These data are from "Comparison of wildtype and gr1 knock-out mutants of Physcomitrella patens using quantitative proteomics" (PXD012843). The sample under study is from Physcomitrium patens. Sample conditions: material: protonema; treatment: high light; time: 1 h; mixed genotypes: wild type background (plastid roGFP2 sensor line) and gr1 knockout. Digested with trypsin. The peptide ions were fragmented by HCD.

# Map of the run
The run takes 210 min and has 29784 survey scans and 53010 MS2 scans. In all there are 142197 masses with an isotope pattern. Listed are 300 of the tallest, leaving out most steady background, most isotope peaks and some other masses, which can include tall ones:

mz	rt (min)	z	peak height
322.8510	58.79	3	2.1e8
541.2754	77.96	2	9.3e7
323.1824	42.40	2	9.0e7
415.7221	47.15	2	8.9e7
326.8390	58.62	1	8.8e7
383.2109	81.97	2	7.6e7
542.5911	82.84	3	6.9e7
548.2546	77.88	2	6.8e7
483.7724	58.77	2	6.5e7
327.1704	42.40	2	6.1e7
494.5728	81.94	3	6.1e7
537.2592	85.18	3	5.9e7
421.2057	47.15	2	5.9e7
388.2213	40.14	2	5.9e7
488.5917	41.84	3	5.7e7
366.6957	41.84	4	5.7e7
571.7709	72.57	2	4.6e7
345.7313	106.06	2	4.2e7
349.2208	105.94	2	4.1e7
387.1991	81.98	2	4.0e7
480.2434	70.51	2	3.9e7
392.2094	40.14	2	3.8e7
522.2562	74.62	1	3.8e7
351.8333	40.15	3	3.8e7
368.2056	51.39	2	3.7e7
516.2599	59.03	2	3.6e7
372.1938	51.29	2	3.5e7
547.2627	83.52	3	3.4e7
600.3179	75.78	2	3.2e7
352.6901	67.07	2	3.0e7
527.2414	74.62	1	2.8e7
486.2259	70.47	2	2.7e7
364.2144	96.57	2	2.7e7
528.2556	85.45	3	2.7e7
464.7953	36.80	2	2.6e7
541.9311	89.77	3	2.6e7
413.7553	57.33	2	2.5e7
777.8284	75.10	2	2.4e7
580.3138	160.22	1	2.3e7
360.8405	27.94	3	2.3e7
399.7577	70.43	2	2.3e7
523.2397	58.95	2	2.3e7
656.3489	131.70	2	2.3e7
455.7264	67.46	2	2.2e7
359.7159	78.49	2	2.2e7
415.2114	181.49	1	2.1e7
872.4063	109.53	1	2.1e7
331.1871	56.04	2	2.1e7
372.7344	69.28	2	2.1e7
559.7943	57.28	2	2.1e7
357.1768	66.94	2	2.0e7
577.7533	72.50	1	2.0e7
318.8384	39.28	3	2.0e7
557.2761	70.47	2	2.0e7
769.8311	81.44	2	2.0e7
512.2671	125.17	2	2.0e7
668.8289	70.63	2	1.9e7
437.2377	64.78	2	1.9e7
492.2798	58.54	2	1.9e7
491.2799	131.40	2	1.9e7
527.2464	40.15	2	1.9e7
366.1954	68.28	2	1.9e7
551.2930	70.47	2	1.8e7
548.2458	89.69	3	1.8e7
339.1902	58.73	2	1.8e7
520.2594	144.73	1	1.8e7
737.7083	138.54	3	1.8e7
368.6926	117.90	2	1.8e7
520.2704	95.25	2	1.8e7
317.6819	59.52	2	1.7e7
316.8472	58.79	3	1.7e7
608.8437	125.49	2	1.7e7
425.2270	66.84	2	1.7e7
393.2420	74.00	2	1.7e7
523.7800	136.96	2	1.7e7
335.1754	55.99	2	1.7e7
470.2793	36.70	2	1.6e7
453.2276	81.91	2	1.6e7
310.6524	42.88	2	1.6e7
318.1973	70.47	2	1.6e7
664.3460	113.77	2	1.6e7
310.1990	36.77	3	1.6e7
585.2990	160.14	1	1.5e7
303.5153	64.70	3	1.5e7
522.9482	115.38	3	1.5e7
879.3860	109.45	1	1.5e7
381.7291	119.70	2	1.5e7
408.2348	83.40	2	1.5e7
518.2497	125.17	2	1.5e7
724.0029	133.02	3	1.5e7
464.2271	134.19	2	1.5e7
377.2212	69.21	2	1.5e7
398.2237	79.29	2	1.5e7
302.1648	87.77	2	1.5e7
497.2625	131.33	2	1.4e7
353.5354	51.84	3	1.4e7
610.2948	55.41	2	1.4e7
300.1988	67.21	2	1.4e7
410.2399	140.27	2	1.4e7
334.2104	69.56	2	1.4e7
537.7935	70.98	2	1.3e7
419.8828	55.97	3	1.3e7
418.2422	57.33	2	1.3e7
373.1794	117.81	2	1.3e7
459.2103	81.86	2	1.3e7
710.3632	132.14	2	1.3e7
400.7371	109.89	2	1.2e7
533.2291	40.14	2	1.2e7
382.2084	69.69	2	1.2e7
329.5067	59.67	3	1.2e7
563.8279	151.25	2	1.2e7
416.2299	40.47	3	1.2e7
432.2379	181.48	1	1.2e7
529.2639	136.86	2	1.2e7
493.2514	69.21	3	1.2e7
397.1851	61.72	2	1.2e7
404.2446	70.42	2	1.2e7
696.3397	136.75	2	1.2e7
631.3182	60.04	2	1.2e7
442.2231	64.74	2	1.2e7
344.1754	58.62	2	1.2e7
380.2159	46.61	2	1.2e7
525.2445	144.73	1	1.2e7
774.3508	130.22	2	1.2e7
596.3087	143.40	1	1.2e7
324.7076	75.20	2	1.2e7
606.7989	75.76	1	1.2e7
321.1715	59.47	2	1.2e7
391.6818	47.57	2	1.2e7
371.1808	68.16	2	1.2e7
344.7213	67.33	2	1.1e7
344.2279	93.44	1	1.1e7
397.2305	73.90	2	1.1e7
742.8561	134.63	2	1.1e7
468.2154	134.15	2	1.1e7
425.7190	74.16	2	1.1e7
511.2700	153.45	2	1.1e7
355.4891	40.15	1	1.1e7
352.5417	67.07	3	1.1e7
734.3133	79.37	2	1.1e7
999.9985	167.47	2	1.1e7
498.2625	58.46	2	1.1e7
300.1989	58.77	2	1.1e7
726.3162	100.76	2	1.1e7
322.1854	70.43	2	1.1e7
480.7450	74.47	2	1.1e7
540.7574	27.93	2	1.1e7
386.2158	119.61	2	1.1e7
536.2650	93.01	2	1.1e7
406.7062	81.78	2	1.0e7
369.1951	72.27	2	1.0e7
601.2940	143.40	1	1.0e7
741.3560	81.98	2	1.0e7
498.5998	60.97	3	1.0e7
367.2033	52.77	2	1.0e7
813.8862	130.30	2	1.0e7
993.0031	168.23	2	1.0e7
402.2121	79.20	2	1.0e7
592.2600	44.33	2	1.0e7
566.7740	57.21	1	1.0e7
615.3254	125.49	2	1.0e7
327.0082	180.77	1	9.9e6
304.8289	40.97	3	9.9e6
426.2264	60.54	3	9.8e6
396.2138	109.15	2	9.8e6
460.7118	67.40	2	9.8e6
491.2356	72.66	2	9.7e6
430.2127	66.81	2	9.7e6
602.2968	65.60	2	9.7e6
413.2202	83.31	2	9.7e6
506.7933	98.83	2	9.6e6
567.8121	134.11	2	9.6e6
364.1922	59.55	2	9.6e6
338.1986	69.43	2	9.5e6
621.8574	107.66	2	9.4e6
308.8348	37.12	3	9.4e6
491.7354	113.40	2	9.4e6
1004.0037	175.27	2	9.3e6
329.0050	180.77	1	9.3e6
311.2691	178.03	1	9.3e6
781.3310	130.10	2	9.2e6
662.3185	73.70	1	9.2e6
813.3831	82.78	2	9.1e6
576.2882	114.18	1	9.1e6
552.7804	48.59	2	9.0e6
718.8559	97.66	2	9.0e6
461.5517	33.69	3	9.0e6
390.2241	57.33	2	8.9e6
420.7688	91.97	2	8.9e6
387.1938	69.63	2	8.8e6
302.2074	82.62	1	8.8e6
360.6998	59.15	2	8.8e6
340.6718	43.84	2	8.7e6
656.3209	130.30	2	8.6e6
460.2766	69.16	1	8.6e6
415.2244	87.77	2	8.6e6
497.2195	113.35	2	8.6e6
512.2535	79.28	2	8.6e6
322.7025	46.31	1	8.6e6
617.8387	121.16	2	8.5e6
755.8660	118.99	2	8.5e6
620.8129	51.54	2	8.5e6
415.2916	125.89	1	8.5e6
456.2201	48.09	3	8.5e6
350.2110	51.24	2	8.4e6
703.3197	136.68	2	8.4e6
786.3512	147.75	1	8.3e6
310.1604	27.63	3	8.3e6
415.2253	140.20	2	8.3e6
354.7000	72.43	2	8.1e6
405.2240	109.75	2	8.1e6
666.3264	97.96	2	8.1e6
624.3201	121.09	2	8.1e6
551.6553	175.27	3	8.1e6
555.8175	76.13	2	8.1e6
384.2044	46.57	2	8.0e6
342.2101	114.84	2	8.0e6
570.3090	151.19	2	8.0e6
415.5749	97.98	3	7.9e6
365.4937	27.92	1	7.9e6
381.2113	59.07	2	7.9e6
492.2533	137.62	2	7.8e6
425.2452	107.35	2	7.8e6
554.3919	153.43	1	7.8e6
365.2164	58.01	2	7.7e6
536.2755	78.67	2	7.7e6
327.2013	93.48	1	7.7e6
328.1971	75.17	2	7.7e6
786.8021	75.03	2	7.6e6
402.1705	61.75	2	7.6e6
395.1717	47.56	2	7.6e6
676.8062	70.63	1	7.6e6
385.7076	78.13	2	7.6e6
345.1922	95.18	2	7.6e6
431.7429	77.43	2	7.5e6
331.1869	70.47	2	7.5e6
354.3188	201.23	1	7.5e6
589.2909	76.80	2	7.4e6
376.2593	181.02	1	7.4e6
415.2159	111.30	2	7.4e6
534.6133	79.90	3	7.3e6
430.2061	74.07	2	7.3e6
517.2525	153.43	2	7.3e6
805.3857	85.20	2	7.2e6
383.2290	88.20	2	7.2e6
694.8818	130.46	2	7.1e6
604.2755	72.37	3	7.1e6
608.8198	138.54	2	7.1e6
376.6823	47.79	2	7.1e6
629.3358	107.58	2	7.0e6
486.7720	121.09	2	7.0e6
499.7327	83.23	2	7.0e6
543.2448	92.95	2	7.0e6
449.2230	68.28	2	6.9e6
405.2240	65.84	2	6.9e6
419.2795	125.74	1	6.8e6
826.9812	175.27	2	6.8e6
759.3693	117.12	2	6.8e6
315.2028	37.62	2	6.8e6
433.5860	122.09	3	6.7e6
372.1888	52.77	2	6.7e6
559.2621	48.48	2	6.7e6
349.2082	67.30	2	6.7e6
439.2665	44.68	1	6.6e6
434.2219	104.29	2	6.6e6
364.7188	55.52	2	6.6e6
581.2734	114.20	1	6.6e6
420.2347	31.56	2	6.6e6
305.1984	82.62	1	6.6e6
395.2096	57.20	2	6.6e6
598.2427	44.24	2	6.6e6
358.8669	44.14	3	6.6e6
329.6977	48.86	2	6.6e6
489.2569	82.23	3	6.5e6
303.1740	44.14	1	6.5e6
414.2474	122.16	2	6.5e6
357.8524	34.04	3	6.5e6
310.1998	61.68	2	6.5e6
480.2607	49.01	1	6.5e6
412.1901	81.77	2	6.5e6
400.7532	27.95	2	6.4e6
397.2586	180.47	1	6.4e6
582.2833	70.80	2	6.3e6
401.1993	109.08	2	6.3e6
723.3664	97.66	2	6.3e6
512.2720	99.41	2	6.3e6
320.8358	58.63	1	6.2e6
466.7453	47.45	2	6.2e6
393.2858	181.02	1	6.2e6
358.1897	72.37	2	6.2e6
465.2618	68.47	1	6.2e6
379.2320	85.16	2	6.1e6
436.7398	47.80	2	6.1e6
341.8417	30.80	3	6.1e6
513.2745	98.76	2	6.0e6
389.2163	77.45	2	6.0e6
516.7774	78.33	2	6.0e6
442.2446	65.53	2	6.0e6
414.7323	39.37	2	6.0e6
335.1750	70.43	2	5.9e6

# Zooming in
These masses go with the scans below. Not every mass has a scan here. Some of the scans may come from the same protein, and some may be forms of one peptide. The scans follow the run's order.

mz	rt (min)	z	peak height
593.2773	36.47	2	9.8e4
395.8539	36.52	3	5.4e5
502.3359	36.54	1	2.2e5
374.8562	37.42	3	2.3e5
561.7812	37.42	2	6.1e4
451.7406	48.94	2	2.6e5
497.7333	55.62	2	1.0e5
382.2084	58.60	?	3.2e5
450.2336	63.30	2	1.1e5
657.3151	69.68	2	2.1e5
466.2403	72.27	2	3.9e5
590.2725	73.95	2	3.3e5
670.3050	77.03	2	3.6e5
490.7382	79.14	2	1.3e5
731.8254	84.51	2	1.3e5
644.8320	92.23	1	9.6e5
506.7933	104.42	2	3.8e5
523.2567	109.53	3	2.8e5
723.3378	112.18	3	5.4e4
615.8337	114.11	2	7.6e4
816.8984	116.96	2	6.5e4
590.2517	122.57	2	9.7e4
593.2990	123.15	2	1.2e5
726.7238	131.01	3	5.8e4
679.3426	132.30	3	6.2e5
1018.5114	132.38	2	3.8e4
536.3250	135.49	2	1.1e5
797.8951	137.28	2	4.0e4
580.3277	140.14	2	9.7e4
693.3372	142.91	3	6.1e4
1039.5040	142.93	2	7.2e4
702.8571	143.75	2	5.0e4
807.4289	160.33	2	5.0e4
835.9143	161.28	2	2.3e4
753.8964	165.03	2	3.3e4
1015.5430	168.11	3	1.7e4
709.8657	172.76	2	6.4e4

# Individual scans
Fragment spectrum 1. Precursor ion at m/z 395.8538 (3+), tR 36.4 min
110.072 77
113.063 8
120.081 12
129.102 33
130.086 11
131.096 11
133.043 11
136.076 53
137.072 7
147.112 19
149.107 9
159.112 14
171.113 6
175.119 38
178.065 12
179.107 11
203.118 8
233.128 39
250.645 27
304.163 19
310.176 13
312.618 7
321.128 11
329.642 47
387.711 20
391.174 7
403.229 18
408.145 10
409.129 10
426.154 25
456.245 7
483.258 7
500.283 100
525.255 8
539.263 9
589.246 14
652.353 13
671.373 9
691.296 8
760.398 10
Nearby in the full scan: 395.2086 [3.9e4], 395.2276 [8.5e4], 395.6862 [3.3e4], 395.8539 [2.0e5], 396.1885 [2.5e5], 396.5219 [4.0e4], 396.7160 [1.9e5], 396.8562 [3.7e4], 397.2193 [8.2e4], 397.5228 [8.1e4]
Match: C[Carbamidomethyl]QHPYPVER
Conf.: 0.99
Peaks accounted for:
500.283 y4
110.072 imm H
136.076 imm Y
175.119 y1
250.645 y4^2
426.154 b3
304.163 y2
403.229 y3
133.043 a1
409.129 b3-NH3
408.145 b3-H2O
760.398 y6
483.258 y4-NH3

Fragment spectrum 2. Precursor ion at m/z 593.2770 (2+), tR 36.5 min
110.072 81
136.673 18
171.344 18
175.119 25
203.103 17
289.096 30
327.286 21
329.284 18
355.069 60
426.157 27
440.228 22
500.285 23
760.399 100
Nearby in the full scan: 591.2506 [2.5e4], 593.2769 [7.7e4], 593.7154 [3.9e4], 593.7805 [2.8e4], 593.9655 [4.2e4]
The same neutral mass as scan 1, in a different charge state and at about the same time. The peaks in common include that scan's b3, y1, y4 and y6.
Match: C[Carbamidomethyl]QHPYPVER
Conf.: 0.99
Peaks accounted for:
760.399 y6
110.072 imm H
289.096 b2
426.157 b3
175.119 y1
500.285 y4
440.228 y7-H2O^2

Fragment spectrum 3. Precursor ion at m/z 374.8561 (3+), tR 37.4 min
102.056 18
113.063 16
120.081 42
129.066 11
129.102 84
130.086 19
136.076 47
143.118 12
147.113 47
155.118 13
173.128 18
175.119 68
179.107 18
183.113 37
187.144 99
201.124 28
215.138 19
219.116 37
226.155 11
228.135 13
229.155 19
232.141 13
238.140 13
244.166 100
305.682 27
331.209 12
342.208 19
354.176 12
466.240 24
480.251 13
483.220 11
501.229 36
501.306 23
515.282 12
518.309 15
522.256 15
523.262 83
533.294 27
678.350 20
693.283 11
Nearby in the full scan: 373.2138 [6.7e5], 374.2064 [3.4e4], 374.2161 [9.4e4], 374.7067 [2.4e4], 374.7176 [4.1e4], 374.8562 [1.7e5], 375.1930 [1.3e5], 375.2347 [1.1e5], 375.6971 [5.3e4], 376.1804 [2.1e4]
Match: KGGEEVGGSFR
Conf.: 0.90
Peaks accounted for:
523.262 y5
175.119 y1
120.081 imm F
501.229 b5
466.240 y4
102.056 imm E
354.176 b4-H2O
483.220 b5-H2O

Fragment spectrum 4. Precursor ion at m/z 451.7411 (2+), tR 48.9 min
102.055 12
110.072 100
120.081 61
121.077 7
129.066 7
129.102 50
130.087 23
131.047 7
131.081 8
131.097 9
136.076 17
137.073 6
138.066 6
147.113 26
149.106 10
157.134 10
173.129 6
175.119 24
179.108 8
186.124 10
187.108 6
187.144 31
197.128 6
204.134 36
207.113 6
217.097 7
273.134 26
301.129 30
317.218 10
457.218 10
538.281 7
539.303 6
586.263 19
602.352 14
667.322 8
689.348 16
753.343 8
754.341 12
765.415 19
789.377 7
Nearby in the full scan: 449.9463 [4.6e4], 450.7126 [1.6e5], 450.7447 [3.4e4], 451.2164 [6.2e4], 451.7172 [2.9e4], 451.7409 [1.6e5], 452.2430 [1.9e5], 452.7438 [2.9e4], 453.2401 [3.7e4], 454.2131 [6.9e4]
Match: HYGVEIGK
Conf.: 0.99
Peaks accounted for:
110.072 imm H
129.102 y1-H2O
204.134 y2
301.129 b2
147.113 y1
273.134 a2
130.087 y1-NH3
586.263 b5
765.415 y7
136.076 imm Y
602.352 y6
102.055 imm E
317.218 y3
457.218 b4
186.124 y2-H2O
187.108 y2-NH3

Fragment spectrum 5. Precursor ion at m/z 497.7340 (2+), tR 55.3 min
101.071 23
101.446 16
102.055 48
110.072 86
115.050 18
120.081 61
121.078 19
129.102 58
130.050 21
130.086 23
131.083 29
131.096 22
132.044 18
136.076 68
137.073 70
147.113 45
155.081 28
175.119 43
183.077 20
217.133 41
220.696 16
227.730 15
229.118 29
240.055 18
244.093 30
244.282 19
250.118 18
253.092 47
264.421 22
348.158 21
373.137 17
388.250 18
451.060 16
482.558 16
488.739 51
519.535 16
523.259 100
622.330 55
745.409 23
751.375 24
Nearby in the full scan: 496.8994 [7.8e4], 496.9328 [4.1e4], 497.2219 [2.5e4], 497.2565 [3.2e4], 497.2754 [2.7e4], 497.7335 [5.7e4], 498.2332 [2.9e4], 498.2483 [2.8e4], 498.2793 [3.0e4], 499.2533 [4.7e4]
Against scan 3, this peptide measures about 128.09 Da lighter. Shared peaks include scan 3's y1 and y5. Moved by the same mass: that scan's b5 to 373.137 (b4 here).
Match: GGEEVGGSFR
Conf.: 0.99
Peaks accounted for:
523.259 y5
120.081 imm F
622.330 y6
102.055 imm E
175.119 y1
244.093 b3
751.375 y7
115.050 b2
373.137 b4

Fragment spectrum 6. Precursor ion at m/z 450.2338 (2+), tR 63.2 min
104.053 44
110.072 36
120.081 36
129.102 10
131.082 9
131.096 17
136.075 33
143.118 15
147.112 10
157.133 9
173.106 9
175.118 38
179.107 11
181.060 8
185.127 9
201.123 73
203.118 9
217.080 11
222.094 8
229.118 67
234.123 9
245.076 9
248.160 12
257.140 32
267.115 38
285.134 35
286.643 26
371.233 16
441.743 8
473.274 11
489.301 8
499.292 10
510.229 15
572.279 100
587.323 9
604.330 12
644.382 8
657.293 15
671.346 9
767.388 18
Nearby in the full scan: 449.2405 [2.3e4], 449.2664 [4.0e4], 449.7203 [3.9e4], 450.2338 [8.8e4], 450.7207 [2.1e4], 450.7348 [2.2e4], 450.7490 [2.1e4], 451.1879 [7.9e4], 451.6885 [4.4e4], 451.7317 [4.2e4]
Match: DLVPANDR
Conf.: 0.40
Competing matches: something unlisted (0.60)
Peaks accounted for:
572.279 y5
201.123 a2
229.118 b2
175.118 y1
286.643 y5^2
671.346 y6

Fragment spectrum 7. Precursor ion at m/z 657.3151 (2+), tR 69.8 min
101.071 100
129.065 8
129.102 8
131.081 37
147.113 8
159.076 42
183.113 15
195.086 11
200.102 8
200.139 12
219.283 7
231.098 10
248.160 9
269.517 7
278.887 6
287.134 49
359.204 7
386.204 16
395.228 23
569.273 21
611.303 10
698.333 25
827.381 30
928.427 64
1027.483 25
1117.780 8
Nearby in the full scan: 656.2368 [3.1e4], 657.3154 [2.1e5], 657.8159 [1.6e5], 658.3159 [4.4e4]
Match: SAQVTESTDFTK
Conf.: 0.99
Peaks accounted for:
101.071 imm Q
928.427 y8
287.134 b3
159.076 b2
131.081 a2
827.381 y7
1027.483 y9
698.333 y6
395.228 y3
569.273 y10-H2O^2
386.204 b4
611.303 y5
231.098 int TE
248.160 y2
129.102 y1-H2O
147.113 y1
200.102 int AQ

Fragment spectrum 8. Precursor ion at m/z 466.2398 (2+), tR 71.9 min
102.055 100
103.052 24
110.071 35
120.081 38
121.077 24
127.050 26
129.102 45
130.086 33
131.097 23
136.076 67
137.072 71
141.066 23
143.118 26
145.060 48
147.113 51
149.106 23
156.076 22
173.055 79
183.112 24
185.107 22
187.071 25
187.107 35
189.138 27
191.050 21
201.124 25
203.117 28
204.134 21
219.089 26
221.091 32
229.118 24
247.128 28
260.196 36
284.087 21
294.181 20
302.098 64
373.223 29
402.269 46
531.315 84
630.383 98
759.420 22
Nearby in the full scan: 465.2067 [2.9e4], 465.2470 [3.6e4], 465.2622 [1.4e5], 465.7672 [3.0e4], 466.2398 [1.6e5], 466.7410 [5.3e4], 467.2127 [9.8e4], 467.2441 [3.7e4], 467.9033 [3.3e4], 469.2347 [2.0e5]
Match: DGEVEAALK
Conf.: 0.99
Peaks accounted for:
102.055 imm E
630.383 y6
531.315 y5
173.055 b2
302.098 b3
147.113 y1
145.060 a2
402.269 y4
129.102 y1-H2O
260.196 y2
130.086 y1-NH3
759.420 y7
284.087 b3-H2O

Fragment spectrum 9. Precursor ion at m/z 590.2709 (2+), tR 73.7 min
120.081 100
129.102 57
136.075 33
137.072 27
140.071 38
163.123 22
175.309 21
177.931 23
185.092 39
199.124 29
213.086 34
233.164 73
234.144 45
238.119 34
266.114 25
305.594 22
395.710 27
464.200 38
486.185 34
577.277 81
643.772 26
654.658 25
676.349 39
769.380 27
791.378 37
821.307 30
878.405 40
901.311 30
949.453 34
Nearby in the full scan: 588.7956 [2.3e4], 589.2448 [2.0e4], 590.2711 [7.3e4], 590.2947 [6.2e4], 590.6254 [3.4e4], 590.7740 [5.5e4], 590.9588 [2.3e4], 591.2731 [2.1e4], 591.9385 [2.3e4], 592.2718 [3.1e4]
Match: ETASDVLDDSK
Conf.: 0.99
Peaks accounted for:
577.277 y5
129.102 y1-H2O
234.144 y2
878.405 y8
676.349 y6
464.200 y4
791.378 y7
949.453 y9
486.185 b5-H2O
213.086 b2-H2O

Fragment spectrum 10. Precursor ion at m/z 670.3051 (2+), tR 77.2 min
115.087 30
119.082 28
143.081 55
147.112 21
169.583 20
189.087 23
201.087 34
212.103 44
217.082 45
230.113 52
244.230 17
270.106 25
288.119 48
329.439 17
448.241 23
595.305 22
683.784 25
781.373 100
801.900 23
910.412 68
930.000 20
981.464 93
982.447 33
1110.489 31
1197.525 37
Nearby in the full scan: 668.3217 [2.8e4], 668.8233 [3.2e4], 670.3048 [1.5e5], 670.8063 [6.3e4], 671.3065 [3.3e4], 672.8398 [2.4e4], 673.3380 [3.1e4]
Match: AASEAEGEFDSVK
Conf.: 0.99
Peaks accounted for:
781.373 y7
981.464 y9
910.412 y8
143.081 b2
230.113 b3
288.119 int ASE
217.082 int SE
212.103 b3-H2O
1197.525 y11
201.087 int EA
1110.489 y10
115.087 a2
270.106 int ASE-H2O
189.087 int SE-CO
448.241 y4
595.305 y5
147.112 y1

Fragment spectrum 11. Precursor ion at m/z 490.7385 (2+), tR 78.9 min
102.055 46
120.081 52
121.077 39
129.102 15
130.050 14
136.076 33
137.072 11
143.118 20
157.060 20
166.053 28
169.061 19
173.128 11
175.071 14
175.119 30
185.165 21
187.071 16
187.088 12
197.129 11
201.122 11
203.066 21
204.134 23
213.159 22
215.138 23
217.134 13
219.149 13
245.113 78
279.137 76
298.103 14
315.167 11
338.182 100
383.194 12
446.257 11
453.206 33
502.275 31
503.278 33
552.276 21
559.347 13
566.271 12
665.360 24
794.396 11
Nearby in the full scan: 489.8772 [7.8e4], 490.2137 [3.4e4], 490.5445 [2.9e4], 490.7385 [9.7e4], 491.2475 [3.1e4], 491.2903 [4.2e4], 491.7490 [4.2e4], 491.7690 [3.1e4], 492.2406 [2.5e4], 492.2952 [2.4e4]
Match: EGELVDYR
Conf.: 0.99
Peaks accounted for:
338.182 y2
102.055 a1
136.076 imm Y
453.206 y3
175.119 y1
665.360 y5
552.276 y4
169.061 b2-H2O
187.071 b2
298.103 b3-H2O
794.396 y6

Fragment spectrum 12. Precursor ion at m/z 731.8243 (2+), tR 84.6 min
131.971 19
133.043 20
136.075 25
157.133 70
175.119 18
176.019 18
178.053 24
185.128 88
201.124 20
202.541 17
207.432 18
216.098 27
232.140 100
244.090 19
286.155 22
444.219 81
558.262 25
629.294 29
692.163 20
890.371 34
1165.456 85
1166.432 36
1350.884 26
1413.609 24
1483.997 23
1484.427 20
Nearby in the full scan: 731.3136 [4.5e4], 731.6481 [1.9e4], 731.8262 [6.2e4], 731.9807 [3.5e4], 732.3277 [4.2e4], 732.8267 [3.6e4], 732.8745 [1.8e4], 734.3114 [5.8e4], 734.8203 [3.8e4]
Match: ALIDC[Carbamidomethyl]C[Carbamidomethyl]TANPDGR
Conf.: 0.99
Peaks accounted for:
232.140 y2
185.128 b2
444.219 y4
157.133 a2
890.371 y8
629.294 y6
558.262 y5
133.043 imm C(cam)
175.119 y1

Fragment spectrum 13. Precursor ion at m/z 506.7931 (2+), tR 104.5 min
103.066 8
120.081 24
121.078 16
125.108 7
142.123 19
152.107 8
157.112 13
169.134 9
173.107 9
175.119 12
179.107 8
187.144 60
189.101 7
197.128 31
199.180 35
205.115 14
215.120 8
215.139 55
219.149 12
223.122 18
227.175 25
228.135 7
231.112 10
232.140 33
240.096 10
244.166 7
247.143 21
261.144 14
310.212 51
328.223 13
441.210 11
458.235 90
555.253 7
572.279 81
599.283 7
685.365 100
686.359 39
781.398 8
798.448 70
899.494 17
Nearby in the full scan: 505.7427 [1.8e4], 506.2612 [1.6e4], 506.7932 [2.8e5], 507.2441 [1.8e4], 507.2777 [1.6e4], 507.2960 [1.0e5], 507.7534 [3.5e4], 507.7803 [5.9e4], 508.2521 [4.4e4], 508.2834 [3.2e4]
Match: LTILNPEGR
Conf.: 0.99
Peaks accounted for:
685.365 y6
458.235 y4
572.279 y5
798.448 y7
187.144 a2
215.139 b2
310.212 b3-H2O
199.180 int IL-CO
232.140 y2
197.128 b2-H2O
227.175 int IL
899.494 y8
328.223 b3
175.119 y1
441.210 y4-NH3
228.135 int LN
555.253 y5-NH3

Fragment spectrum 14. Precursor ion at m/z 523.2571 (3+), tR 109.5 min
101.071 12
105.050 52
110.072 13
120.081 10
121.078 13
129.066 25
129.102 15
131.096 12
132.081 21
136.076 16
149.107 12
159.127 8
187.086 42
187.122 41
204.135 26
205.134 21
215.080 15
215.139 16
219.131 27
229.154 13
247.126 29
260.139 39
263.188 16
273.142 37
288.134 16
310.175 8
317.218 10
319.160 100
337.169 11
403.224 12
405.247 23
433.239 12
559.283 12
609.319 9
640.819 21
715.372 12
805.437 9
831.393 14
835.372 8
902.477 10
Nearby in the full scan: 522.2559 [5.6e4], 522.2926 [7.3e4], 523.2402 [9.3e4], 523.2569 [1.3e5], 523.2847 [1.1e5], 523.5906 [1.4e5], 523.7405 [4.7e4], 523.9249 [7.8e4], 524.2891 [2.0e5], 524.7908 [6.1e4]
Match: TWYSQHYGVEIGK
Conf.: 0.90
Peaks accounted for:
260.139 a2
204.135 y2
640.819 y11^2
136.076 imm Y
288.134 b2
129.102 y1-H2O
110.072 imm H
101.071 imm Q
559.283 y10^2
317.218 y3
902.477 y8

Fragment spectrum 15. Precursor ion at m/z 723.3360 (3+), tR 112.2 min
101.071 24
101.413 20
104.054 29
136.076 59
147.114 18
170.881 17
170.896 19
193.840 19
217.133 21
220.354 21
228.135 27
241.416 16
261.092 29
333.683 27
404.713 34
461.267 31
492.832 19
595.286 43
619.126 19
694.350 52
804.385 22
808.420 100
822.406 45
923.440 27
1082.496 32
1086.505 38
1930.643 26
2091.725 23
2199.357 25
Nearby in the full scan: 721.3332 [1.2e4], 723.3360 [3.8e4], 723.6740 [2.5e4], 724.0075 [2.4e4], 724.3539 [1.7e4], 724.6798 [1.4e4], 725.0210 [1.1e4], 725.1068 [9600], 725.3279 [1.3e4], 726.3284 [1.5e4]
Match: TGHVEAVQMEYDPSQVSYK
Conf.: 0.90
Peaks accounted for:
808.420 y7
136.076 imm Y
694.350 b7
822.406 b8
595.286 b6
1086.505 y9
404.713 y7^2
1082.496 b10
104.054 imm M
261.092 int ME
923.440 y8
228.135 int VQ
101.071 imm Q
804.385 b8-H2O
147.114 y1

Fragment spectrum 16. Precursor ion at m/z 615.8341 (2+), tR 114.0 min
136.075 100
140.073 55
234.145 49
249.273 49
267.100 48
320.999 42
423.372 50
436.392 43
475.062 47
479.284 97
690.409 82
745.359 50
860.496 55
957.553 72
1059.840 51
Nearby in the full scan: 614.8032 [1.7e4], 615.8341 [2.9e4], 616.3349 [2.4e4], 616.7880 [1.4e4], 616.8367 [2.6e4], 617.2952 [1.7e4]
Match: ASDPAVLETLSK
Conf.: 0.90
Peaks accounted for:
479.284 y9^2
690.409 y6
957.553 y9
860.496 y8
234.145 y2

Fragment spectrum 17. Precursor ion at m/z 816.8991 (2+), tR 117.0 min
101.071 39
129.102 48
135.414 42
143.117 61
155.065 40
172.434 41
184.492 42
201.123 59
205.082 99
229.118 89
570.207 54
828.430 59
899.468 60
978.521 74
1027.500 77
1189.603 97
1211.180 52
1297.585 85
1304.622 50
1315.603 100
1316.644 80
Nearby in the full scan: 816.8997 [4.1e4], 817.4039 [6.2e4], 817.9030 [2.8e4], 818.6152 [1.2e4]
Match: KLEEWAAAQSGSGIAD
Conf.: 0.90
Peaks accounted for:
1315.603 b13
205.082 y2
1027.500 b9
899.468 b8
828.430 b7
101.071 imm Q

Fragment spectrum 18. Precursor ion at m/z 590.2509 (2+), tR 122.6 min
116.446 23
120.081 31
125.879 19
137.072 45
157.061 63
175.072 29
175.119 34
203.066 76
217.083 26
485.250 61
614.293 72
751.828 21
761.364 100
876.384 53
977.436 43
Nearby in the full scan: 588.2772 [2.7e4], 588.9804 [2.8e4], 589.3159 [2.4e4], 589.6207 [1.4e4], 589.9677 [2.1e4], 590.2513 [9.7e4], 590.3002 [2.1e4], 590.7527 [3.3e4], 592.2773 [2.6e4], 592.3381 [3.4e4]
Match: SDTDFEFYR
Conf.: 0.99
Peaks accounted for:
761.364 y5
203.066 b2
614.293 y4
485.250 y3
876.384 y6
977.436 y7
175.119 y1
120.081 imm F
175.072 a2
217.083 int DT

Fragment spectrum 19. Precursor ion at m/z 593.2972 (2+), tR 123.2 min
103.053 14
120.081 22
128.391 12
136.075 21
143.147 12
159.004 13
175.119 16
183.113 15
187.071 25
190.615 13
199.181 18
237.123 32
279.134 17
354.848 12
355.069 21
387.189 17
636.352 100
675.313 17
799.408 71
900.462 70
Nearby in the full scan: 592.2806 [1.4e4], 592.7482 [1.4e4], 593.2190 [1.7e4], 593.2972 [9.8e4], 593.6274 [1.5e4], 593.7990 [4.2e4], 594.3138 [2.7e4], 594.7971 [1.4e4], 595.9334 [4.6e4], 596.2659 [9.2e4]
Match: ADVTYGGSLFR
Conf.: 0.99
Peaks accounted for:
636.352 y6
799.408 y7
900.462 y8
187.071 b2
120.081 imm F
136.075 imm Y
387.189 b4
175.119 y1

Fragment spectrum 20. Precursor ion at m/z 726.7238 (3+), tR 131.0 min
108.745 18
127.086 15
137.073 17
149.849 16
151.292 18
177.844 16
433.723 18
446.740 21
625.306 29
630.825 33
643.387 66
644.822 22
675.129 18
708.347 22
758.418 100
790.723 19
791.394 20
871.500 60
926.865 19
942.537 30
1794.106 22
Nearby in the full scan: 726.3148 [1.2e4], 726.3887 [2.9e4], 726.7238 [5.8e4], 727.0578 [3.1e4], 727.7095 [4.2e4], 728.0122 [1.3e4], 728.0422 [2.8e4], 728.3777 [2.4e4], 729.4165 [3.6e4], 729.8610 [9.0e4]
Match: VM[Oxidation]IHQPLGGAGGTAIDGALQVR selected as M+1
Conf.: 0.90
Peaks accounted for:
758.418 y7
643.387 y6
871.500 y8
942.537 y9
625.306 b5
644.822 b14-H2O^2
446.740 b8^2

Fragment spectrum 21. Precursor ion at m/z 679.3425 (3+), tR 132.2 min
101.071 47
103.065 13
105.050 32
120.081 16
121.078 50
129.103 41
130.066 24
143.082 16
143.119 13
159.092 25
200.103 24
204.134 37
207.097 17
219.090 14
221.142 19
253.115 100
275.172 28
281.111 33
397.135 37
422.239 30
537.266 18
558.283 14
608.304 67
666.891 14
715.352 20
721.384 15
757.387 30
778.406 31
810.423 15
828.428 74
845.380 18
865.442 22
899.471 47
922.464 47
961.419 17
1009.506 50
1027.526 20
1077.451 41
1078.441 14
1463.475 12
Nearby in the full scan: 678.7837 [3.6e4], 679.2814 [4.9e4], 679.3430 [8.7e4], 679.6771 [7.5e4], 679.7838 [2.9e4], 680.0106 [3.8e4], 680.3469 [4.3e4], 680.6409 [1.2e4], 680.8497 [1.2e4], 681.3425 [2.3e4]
Relative to scan 17, this peptide measures about 403.22 Da heavier. Recurring here: scan 17's b7 and b8. Moved by the same mass: that scan's y2 to 608.304 (y6 here).
Match: KLEEWAAAQSGSGIADFAGK
Conf.: 0.99
Peaks accounted for:
828.428 b7
608.304 y6
1009.506 y11
922.464 y10
101.071 imm Q
899.471 b8
129.103 y1-H2O
204.134 y2
778.406 y8
422.239 y4
757.387 b6
275.172 y3
159.092 imm W
200.103 int AQ
865.442 y9
1027.526 b9
537.266 y5
120.081 imm F
143.082 int AA
721.384 y7
810.423 b7-H2O

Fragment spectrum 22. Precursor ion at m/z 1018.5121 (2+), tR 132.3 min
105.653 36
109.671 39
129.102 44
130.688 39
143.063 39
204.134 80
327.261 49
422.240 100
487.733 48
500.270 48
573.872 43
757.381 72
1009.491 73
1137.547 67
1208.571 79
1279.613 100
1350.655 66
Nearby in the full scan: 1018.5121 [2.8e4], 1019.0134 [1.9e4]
The same neutral mass as scan 21, in a different charge state and at about the same time. Recurring here: scan 21's b6, y2, y4 and y11.
Match: KLEEWAAAQSGSGIADFAGK
Conf.: 0.90
Peaks accounted for:
422.240 y4
1279.613 y14
204.134 y2
1208.571 y13
1009.491 y11
757.381 b6
1137.547 y12
1350.655 y15
500.270 b4
129.102 y1-H2O

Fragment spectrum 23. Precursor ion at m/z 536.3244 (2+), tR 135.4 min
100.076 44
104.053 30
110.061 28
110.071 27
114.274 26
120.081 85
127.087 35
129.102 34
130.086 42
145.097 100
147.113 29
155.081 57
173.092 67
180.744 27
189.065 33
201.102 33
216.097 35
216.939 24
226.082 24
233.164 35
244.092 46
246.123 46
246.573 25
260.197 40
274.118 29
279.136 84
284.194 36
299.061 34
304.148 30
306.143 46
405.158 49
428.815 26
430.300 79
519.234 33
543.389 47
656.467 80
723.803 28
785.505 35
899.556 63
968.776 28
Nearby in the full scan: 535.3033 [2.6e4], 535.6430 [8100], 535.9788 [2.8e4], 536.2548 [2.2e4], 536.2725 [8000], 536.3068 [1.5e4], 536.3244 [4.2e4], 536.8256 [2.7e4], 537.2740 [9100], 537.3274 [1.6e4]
Match: ATNELIGLIK
Conf.: 0.99
Peaks accounted for:
145.097 a2
656.467 y6
430.300 y4
173.092 b2
899.556 y8
155.081 b2-H2O
543.389 y5
130.086 y1-NH3
260.197 y2
284.194 int LIG
785.505 y7
129.102 y1-H2O
147.113 y1

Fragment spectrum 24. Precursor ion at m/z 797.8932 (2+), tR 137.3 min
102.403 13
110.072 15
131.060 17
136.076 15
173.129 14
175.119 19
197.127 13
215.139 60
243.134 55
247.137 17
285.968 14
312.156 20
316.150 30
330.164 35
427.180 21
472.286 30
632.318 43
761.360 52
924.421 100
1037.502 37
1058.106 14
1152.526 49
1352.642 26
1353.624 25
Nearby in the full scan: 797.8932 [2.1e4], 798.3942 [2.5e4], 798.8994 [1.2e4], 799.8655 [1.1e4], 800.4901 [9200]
Match: LESLDLYEC[Carbamidomethyl]PVTR
Conf.: 0.99
Peaks accounted for:
924.421 y7
215.139 a2
243.134 b2
761.360 y6
1152.526 y9
632.318 y5
1037.502 y8
330.164 b3
472.286 y4
316.150 int SLD
1352.642 y11
312.156 b3-H2O
175.119 y1
136.076 imm Y
197.127 int PV

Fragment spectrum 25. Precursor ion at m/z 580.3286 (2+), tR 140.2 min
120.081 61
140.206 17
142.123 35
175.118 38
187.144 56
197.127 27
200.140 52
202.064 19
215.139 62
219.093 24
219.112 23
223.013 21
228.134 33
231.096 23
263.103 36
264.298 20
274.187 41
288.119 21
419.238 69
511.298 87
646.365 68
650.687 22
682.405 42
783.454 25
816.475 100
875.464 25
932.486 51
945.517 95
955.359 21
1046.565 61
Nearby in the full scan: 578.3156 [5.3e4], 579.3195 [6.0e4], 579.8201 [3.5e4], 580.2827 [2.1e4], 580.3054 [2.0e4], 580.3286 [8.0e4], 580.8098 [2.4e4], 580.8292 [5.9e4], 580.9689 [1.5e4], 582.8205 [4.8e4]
Match: ITEGINLPFR
Conf.: 0.99
Peaks accounted for:
816.475 y7
945.517 y8
419.238 y3
646.365 y5
215.139 b2
120.081 imm F
1046.565 y9
187.144 a2
200.140 int IN-CO
175.118 y1
228.134 int IN
197.127 b2-H2O
231.096 int TE
288.119 int TEG

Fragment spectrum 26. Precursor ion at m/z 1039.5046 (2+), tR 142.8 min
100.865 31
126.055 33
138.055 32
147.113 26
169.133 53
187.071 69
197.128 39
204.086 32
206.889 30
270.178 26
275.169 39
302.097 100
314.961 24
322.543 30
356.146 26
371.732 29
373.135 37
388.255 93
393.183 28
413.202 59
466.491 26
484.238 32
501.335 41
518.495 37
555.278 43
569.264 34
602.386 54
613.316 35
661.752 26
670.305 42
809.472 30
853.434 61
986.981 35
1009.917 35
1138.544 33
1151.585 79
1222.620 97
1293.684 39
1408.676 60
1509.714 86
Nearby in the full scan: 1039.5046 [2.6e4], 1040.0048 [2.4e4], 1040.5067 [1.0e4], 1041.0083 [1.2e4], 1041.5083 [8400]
Match: GEDAPVTDAAGEDTFTIIQK
Conf.: 0.99
Peaks accounted for:
302.097 b3
1222.620 y11
388.255 y3
1509.714 y14
1151.585 y10
187.071 b2
853.434 y16^2
1408.676 y13
413.202 int PVTD
602.386 y5
169.133 int PV-CO
555.278 int PVTDAA
670.305 b7
501.335 y4
1293.684 y12
197.128 int PV
275.169 y2
373.135 b4
569.264 b6
484.238 int PVTDA
147.113 y1

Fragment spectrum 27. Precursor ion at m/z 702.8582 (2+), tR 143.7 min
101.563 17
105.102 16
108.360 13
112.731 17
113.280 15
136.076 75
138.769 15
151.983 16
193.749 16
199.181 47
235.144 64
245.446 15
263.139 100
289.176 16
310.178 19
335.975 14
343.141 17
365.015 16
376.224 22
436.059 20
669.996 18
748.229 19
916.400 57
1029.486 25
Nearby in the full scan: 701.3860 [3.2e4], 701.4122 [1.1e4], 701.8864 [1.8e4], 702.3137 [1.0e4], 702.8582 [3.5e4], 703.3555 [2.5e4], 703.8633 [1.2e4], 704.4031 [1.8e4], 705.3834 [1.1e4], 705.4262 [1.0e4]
Match: VYLIGGYDVDYK
Conf.: 0.90
Peaks accounted for:
263.139 b2
136.076 imm Y
235.144 a2
916.400 y8
1029.486 y9
376.224 b3
310.178 y2

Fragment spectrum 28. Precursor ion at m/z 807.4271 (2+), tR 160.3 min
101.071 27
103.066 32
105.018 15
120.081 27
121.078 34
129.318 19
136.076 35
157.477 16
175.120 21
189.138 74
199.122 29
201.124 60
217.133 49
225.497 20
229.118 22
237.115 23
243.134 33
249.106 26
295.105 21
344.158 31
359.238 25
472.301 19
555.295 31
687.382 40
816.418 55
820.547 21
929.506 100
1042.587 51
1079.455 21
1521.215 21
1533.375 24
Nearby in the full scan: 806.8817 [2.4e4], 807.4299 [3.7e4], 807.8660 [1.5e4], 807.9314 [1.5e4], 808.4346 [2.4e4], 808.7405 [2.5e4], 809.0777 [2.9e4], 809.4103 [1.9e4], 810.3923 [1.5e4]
Match: DITNQLLEQAEIAR
Conf.: 0.99
Peaks accounted for:
929.506 y8
201.124 a2
816.418 y7
1042.587 y9
687.382 y6
344.158 int TNQ
101.071 imm Q
359.238 y3
229.118 b2
175.120 y1

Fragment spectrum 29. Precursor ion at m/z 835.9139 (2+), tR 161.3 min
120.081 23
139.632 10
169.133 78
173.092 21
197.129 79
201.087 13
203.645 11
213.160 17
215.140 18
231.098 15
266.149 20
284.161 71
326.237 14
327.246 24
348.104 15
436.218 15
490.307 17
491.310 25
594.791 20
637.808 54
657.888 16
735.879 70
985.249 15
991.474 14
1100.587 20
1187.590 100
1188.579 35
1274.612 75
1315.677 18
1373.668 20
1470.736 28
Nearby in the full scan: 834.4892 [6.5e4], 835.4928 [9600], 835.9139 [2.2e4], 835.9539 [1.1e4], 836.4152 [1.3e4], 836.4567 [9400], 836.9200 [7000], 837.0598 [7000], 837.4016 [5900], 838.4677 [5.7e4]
Match: AEPVSPVEWESWVR
Conf.: 0.90
Peaks accounted for:
1187.590 y9
197.129 int PV
169.133 int PV-CO
1274.612 y10
284.161 int PVS
735.879 y12^2
637.808 y10^2
1470.736 y12
173.092 a2
1373.668 y11
266.149 int PVS-H2O
991.474 y7
201.087 b2

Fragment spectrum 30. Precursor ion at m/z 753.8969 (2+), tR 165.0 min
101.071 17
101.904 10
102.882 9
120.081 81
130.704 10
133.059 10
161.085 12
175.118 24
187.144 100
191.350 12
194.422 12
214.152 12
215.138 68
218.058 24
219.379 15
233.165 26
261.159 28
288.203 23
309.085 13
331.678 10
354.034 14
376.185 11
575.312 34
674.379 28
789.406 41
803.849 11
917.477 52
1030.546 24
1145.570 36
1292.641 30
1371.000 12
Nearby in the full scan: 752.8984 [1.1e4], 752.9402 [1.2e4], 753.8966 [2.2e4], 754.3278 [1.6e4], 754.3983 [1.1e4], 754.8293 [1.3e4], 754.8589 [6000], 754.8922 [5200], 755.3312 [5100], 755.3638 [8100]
Match: TLFDLQDVSAEIR
Conf.: 0.99
Peaks accounted for:
187.144 a2
120.081 imm F
215.138 b2
789.406 y7
1145.570 y10
575.312 y5
1292.641 y11
261.159 int LF
674.379 y6
233.165 int LF-CO
1030.546 y9
175.118 y1
288.203 y2
101.071 imm Q
376.185 int LFD

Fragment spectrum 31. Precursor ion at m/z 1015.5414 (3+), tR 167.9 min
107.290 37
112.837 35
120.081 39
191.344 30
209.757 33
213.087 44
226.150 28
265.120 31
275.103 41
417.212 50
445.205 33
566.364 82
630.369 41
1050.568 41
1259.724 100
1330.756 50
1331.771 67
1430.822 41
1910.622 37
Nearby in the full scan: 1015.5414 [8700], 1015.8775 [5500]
Match: EYGLVDGVIGDGNPDIVAPIGSPIEPPKPK selected as M+1
Conf.: 0.30
Competing matches: EYGLVDGVIGDGNPDLVAPIGSPIEPPKPK selected as M+1 (0.30); something unlisted (0.40)
Peaks accounted for, taking the likeliest candidate:
1259.724 y12
566.364 y5
1330.756 y13
213.087 int PD
630.369 y12^2
275.103 b2-H2O
445.205 b4-H2O
265.120 a2

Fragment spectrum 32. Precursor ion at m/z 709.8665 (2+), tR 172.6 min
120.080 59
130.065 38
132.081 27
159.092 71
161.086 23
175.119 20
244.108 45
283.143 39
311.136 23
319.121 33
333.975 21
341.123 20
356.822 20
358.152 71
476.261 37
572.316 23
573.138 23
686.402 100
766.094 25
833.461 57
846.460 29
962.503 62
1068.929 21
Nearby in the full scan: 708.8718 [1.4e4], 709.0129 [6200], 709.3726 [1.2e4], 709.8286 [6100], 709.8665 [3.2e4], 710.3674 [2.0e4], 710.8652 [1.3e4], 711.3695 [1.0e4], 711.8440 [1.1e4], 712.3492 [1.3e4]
Match: WGNVEFPLPFGR
Conf.: 0.99
Peaks accounted for:
686.402 y6
159.092 imm W
358.152 b3
962.503 y8
120.080 imm F
833.461 y7
244.108 b2
476.261 y4
572.316 y5-NH3
175.119 y1
341.123 b3-NH3

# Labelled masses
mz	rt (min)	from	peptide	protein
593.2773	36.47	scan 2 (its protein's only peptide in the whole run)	C[Carbamidomethyl]QHPYPVER	Ure2p1 (rests on one peptide)
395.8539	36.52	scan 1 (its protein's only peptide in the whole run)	C[Carbamidomethyl]QHPYPVER	Ure2p1 (rests on one peptide)
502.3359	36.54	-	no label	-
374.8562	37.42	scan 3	KGGEEVGGSFR	Protein LOW PSII ACCUMULATION 1, chloroplastic (A9SDQ5)
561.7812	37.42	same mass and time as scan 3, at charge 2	KGGEEVGGSFR	Protein LOW PSII ACCUMULATION 1, chloroplastic (A9SDQ5)
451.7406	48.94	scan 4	HYGVEIGK	40S ribosomal protein S8 (A9T469)
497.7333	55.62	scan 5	GGEEVGGSFR	Protein LOW PSII ACCUMULATION 1, chloroplastic (A9SDQ5)
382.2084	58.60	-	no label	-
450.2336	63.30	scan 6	DLVPANDR (only a guess)	20 kDa chaperonin, chloroplastic (A9U501), if the peptide is right
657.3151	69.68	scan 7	SAQVTESTDFTK	ATP citrate synthase (A9RFY5)
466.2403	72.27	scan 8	DGEVEAALK	Uncharacterized protein (A0A7I4BN30)
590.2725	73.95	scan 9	ETASDVLDDSK	Uncharacterized protein (A0A2K1ISI1)
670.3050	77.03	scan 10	AASEAEGEFDSVK	Uncharacterized protein (A0A2K1ISI1)
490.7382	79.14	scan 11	EGELVDYR	4-hydroxy-3-methylbut-2-en-1-yl diphosphate synthase (ferredoxin), chloroplastic (A0A2K1IYN5)
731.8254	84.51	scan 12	ALIDC[Carbamidomethyl]C[Carbamidomethyl]TANPDGR	ATP citrate synthase (A9RFY5)
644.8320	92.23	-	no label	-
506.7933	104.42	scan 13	LTILNPEGR	ATP citrate synthase (A9RFY5)
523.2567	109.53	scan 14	TWYSQHYGVEIGK	40S ribosomal protein S8 (A9T469)
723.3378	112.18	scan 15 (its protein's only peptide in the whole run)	TGHVEAVQMEYDPSQVSYK	peptide-methionine (S)-S-oxide reductase (A9SML9) (rests on one peptide)
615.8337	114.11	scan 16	ASDPAVLETLSK	Uncharacterized protein (A0A7I4BN30)
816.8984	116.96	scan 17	KLEEWAAAQSGSGIAD	Uncharacterized protein (A0A7I4BN30)
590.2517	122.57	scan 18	SDTDFEFYR	26S proteasome regulatory subunit 6B homolog (A0A2K1JGX3)
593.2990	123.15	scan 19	ADVTYGGSLFR	Attractin/MKLN-like beta-propeller domain-containing protein (A0A2K1J9Z1)
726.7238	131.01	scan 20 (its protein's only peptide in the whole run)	VM[Oxidation]IHQPLGGAGGTAIDGALQVR selected as M+1	ATP-dependent Clp protease proteolytic subunit (A0A2K1JHL7) (rests on one peptide)
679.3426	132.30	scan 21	KLEEWAAAQSGSGIADFAGK	Uncharacterized protein (A0A7I4BN30)
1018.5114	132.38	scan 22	KLEEWAAAQSGSGIADFAGK	Uncharacterized protein (A0A7I4BN30)
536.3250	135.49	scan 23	ATNELIGLIK	4-hydroxy-3-methylbut-2-en-1-yl diphosphate synthase (ferredoxin), chloroplastic (A0A2K1IYN5)
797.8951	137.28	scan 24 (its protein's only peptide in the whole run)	LESLDLYEC[Carbamidomethyl]PVTR	U2A'/phosphoprotein 32 family A C-terminal domain-containing protein (A0A2K1L2X3) (rests on one peptide)
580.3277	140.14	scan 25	ITEGINLPFR	MHD domain-containing protein (A9S7M0)
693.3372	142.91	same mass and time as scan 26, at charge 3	GEDAPVTDAAGEDTFTIIQK	Acyl carrier protein (A0A2K1JJ67)
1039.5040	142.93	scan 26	GEDAPVTDAAGEDTFTIIQK	Acyl carrier protein (A0A2K1JJ67)
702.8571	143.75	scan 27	VYLIGGYDVDYK	Attractin/MKLN-like beta-propeller domain-containing protein (A0A2K1J9Z1)
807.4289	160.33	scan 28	DITNQLLEQAEIAR	Uncharacterized protein (A0A2K1ISI1)
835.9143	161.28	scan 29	AEPVSPVEWESWVR	Protein LOW PSII ACCUMULATION 1, chloroplastic (A9SDQ5)
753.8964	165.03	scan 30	TLFDLQDVSAEIR	4-hydroxy-3-methylbut-2-en-1-yl diphosphate synthase (ferredoxin), chloroplastic (A0A2K1IYN5)
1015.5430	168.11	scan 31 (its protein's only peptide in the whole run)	EYGLVDGVIGDGNPDIVAPIGSPIEPPKPK selected as M+1 (only a guess)	ATP-dependent Clp protease proteolytic subunit (A0A2K1JHL7), if the peptide is right (rests on one peptide)
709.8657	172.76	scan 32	WGNVEFPLPFGR	ATP citrate synthase (A9RFY5)

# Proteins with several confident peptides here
- Scans 3, 5 and 29: 3 peptides of Protein LOW PSII ACCUMULATION 1, chloroplastic (LOC112294883, A9SDQ5). These scans cover residues 185-195 and 392-405 of its 458 residues.
- Scans 4 and 14: 2 peptides of 40S ribosomal protein S8 (LOC112275267, A9T469). These scans cover residues 112-124 of its 216 residues.
- Scans 7, 12, 13 and 32: 4 peptides of ATP citrate synthase (LOC112275098, A9RFY5). These scans cover residues 31-42, 231-242, 264-272 and 320-332 of its 424 residues.
- Scans 8, 16, 17, 21 and 22: 4 peptides of Uncharacterized protein (LOC112295984, A0A7I4BN30). These scans cover residues 169-197 and 228-239 of its 337 residues.
- Scans 9, 10 and 28: 3 peptides of Uncharacterized protein (LOC112274091, A0A2K1ISI1). These scans cover residues 94-106, 118-128 and 160-173 of its 346 residues.
- Scans 11, 23 and 30: 3 peptides of 4-hydroxy-3-methylbut-2-en-1-yl diphosphate synthase (ferredoxin), chloroplastic (LOC112296118, A0A2K1IYN5). These scans cover residues 408-415, 660-672 and 729-738 of its 751 residues.
- Scans 19 and 27: 2 peptides of Attractin/MKLN-like beta-propeller domain-containing protein (LOC112293527, A0A2K1J9Z1). These scans cover residues 81-91 and 218-229 of its 425 residues.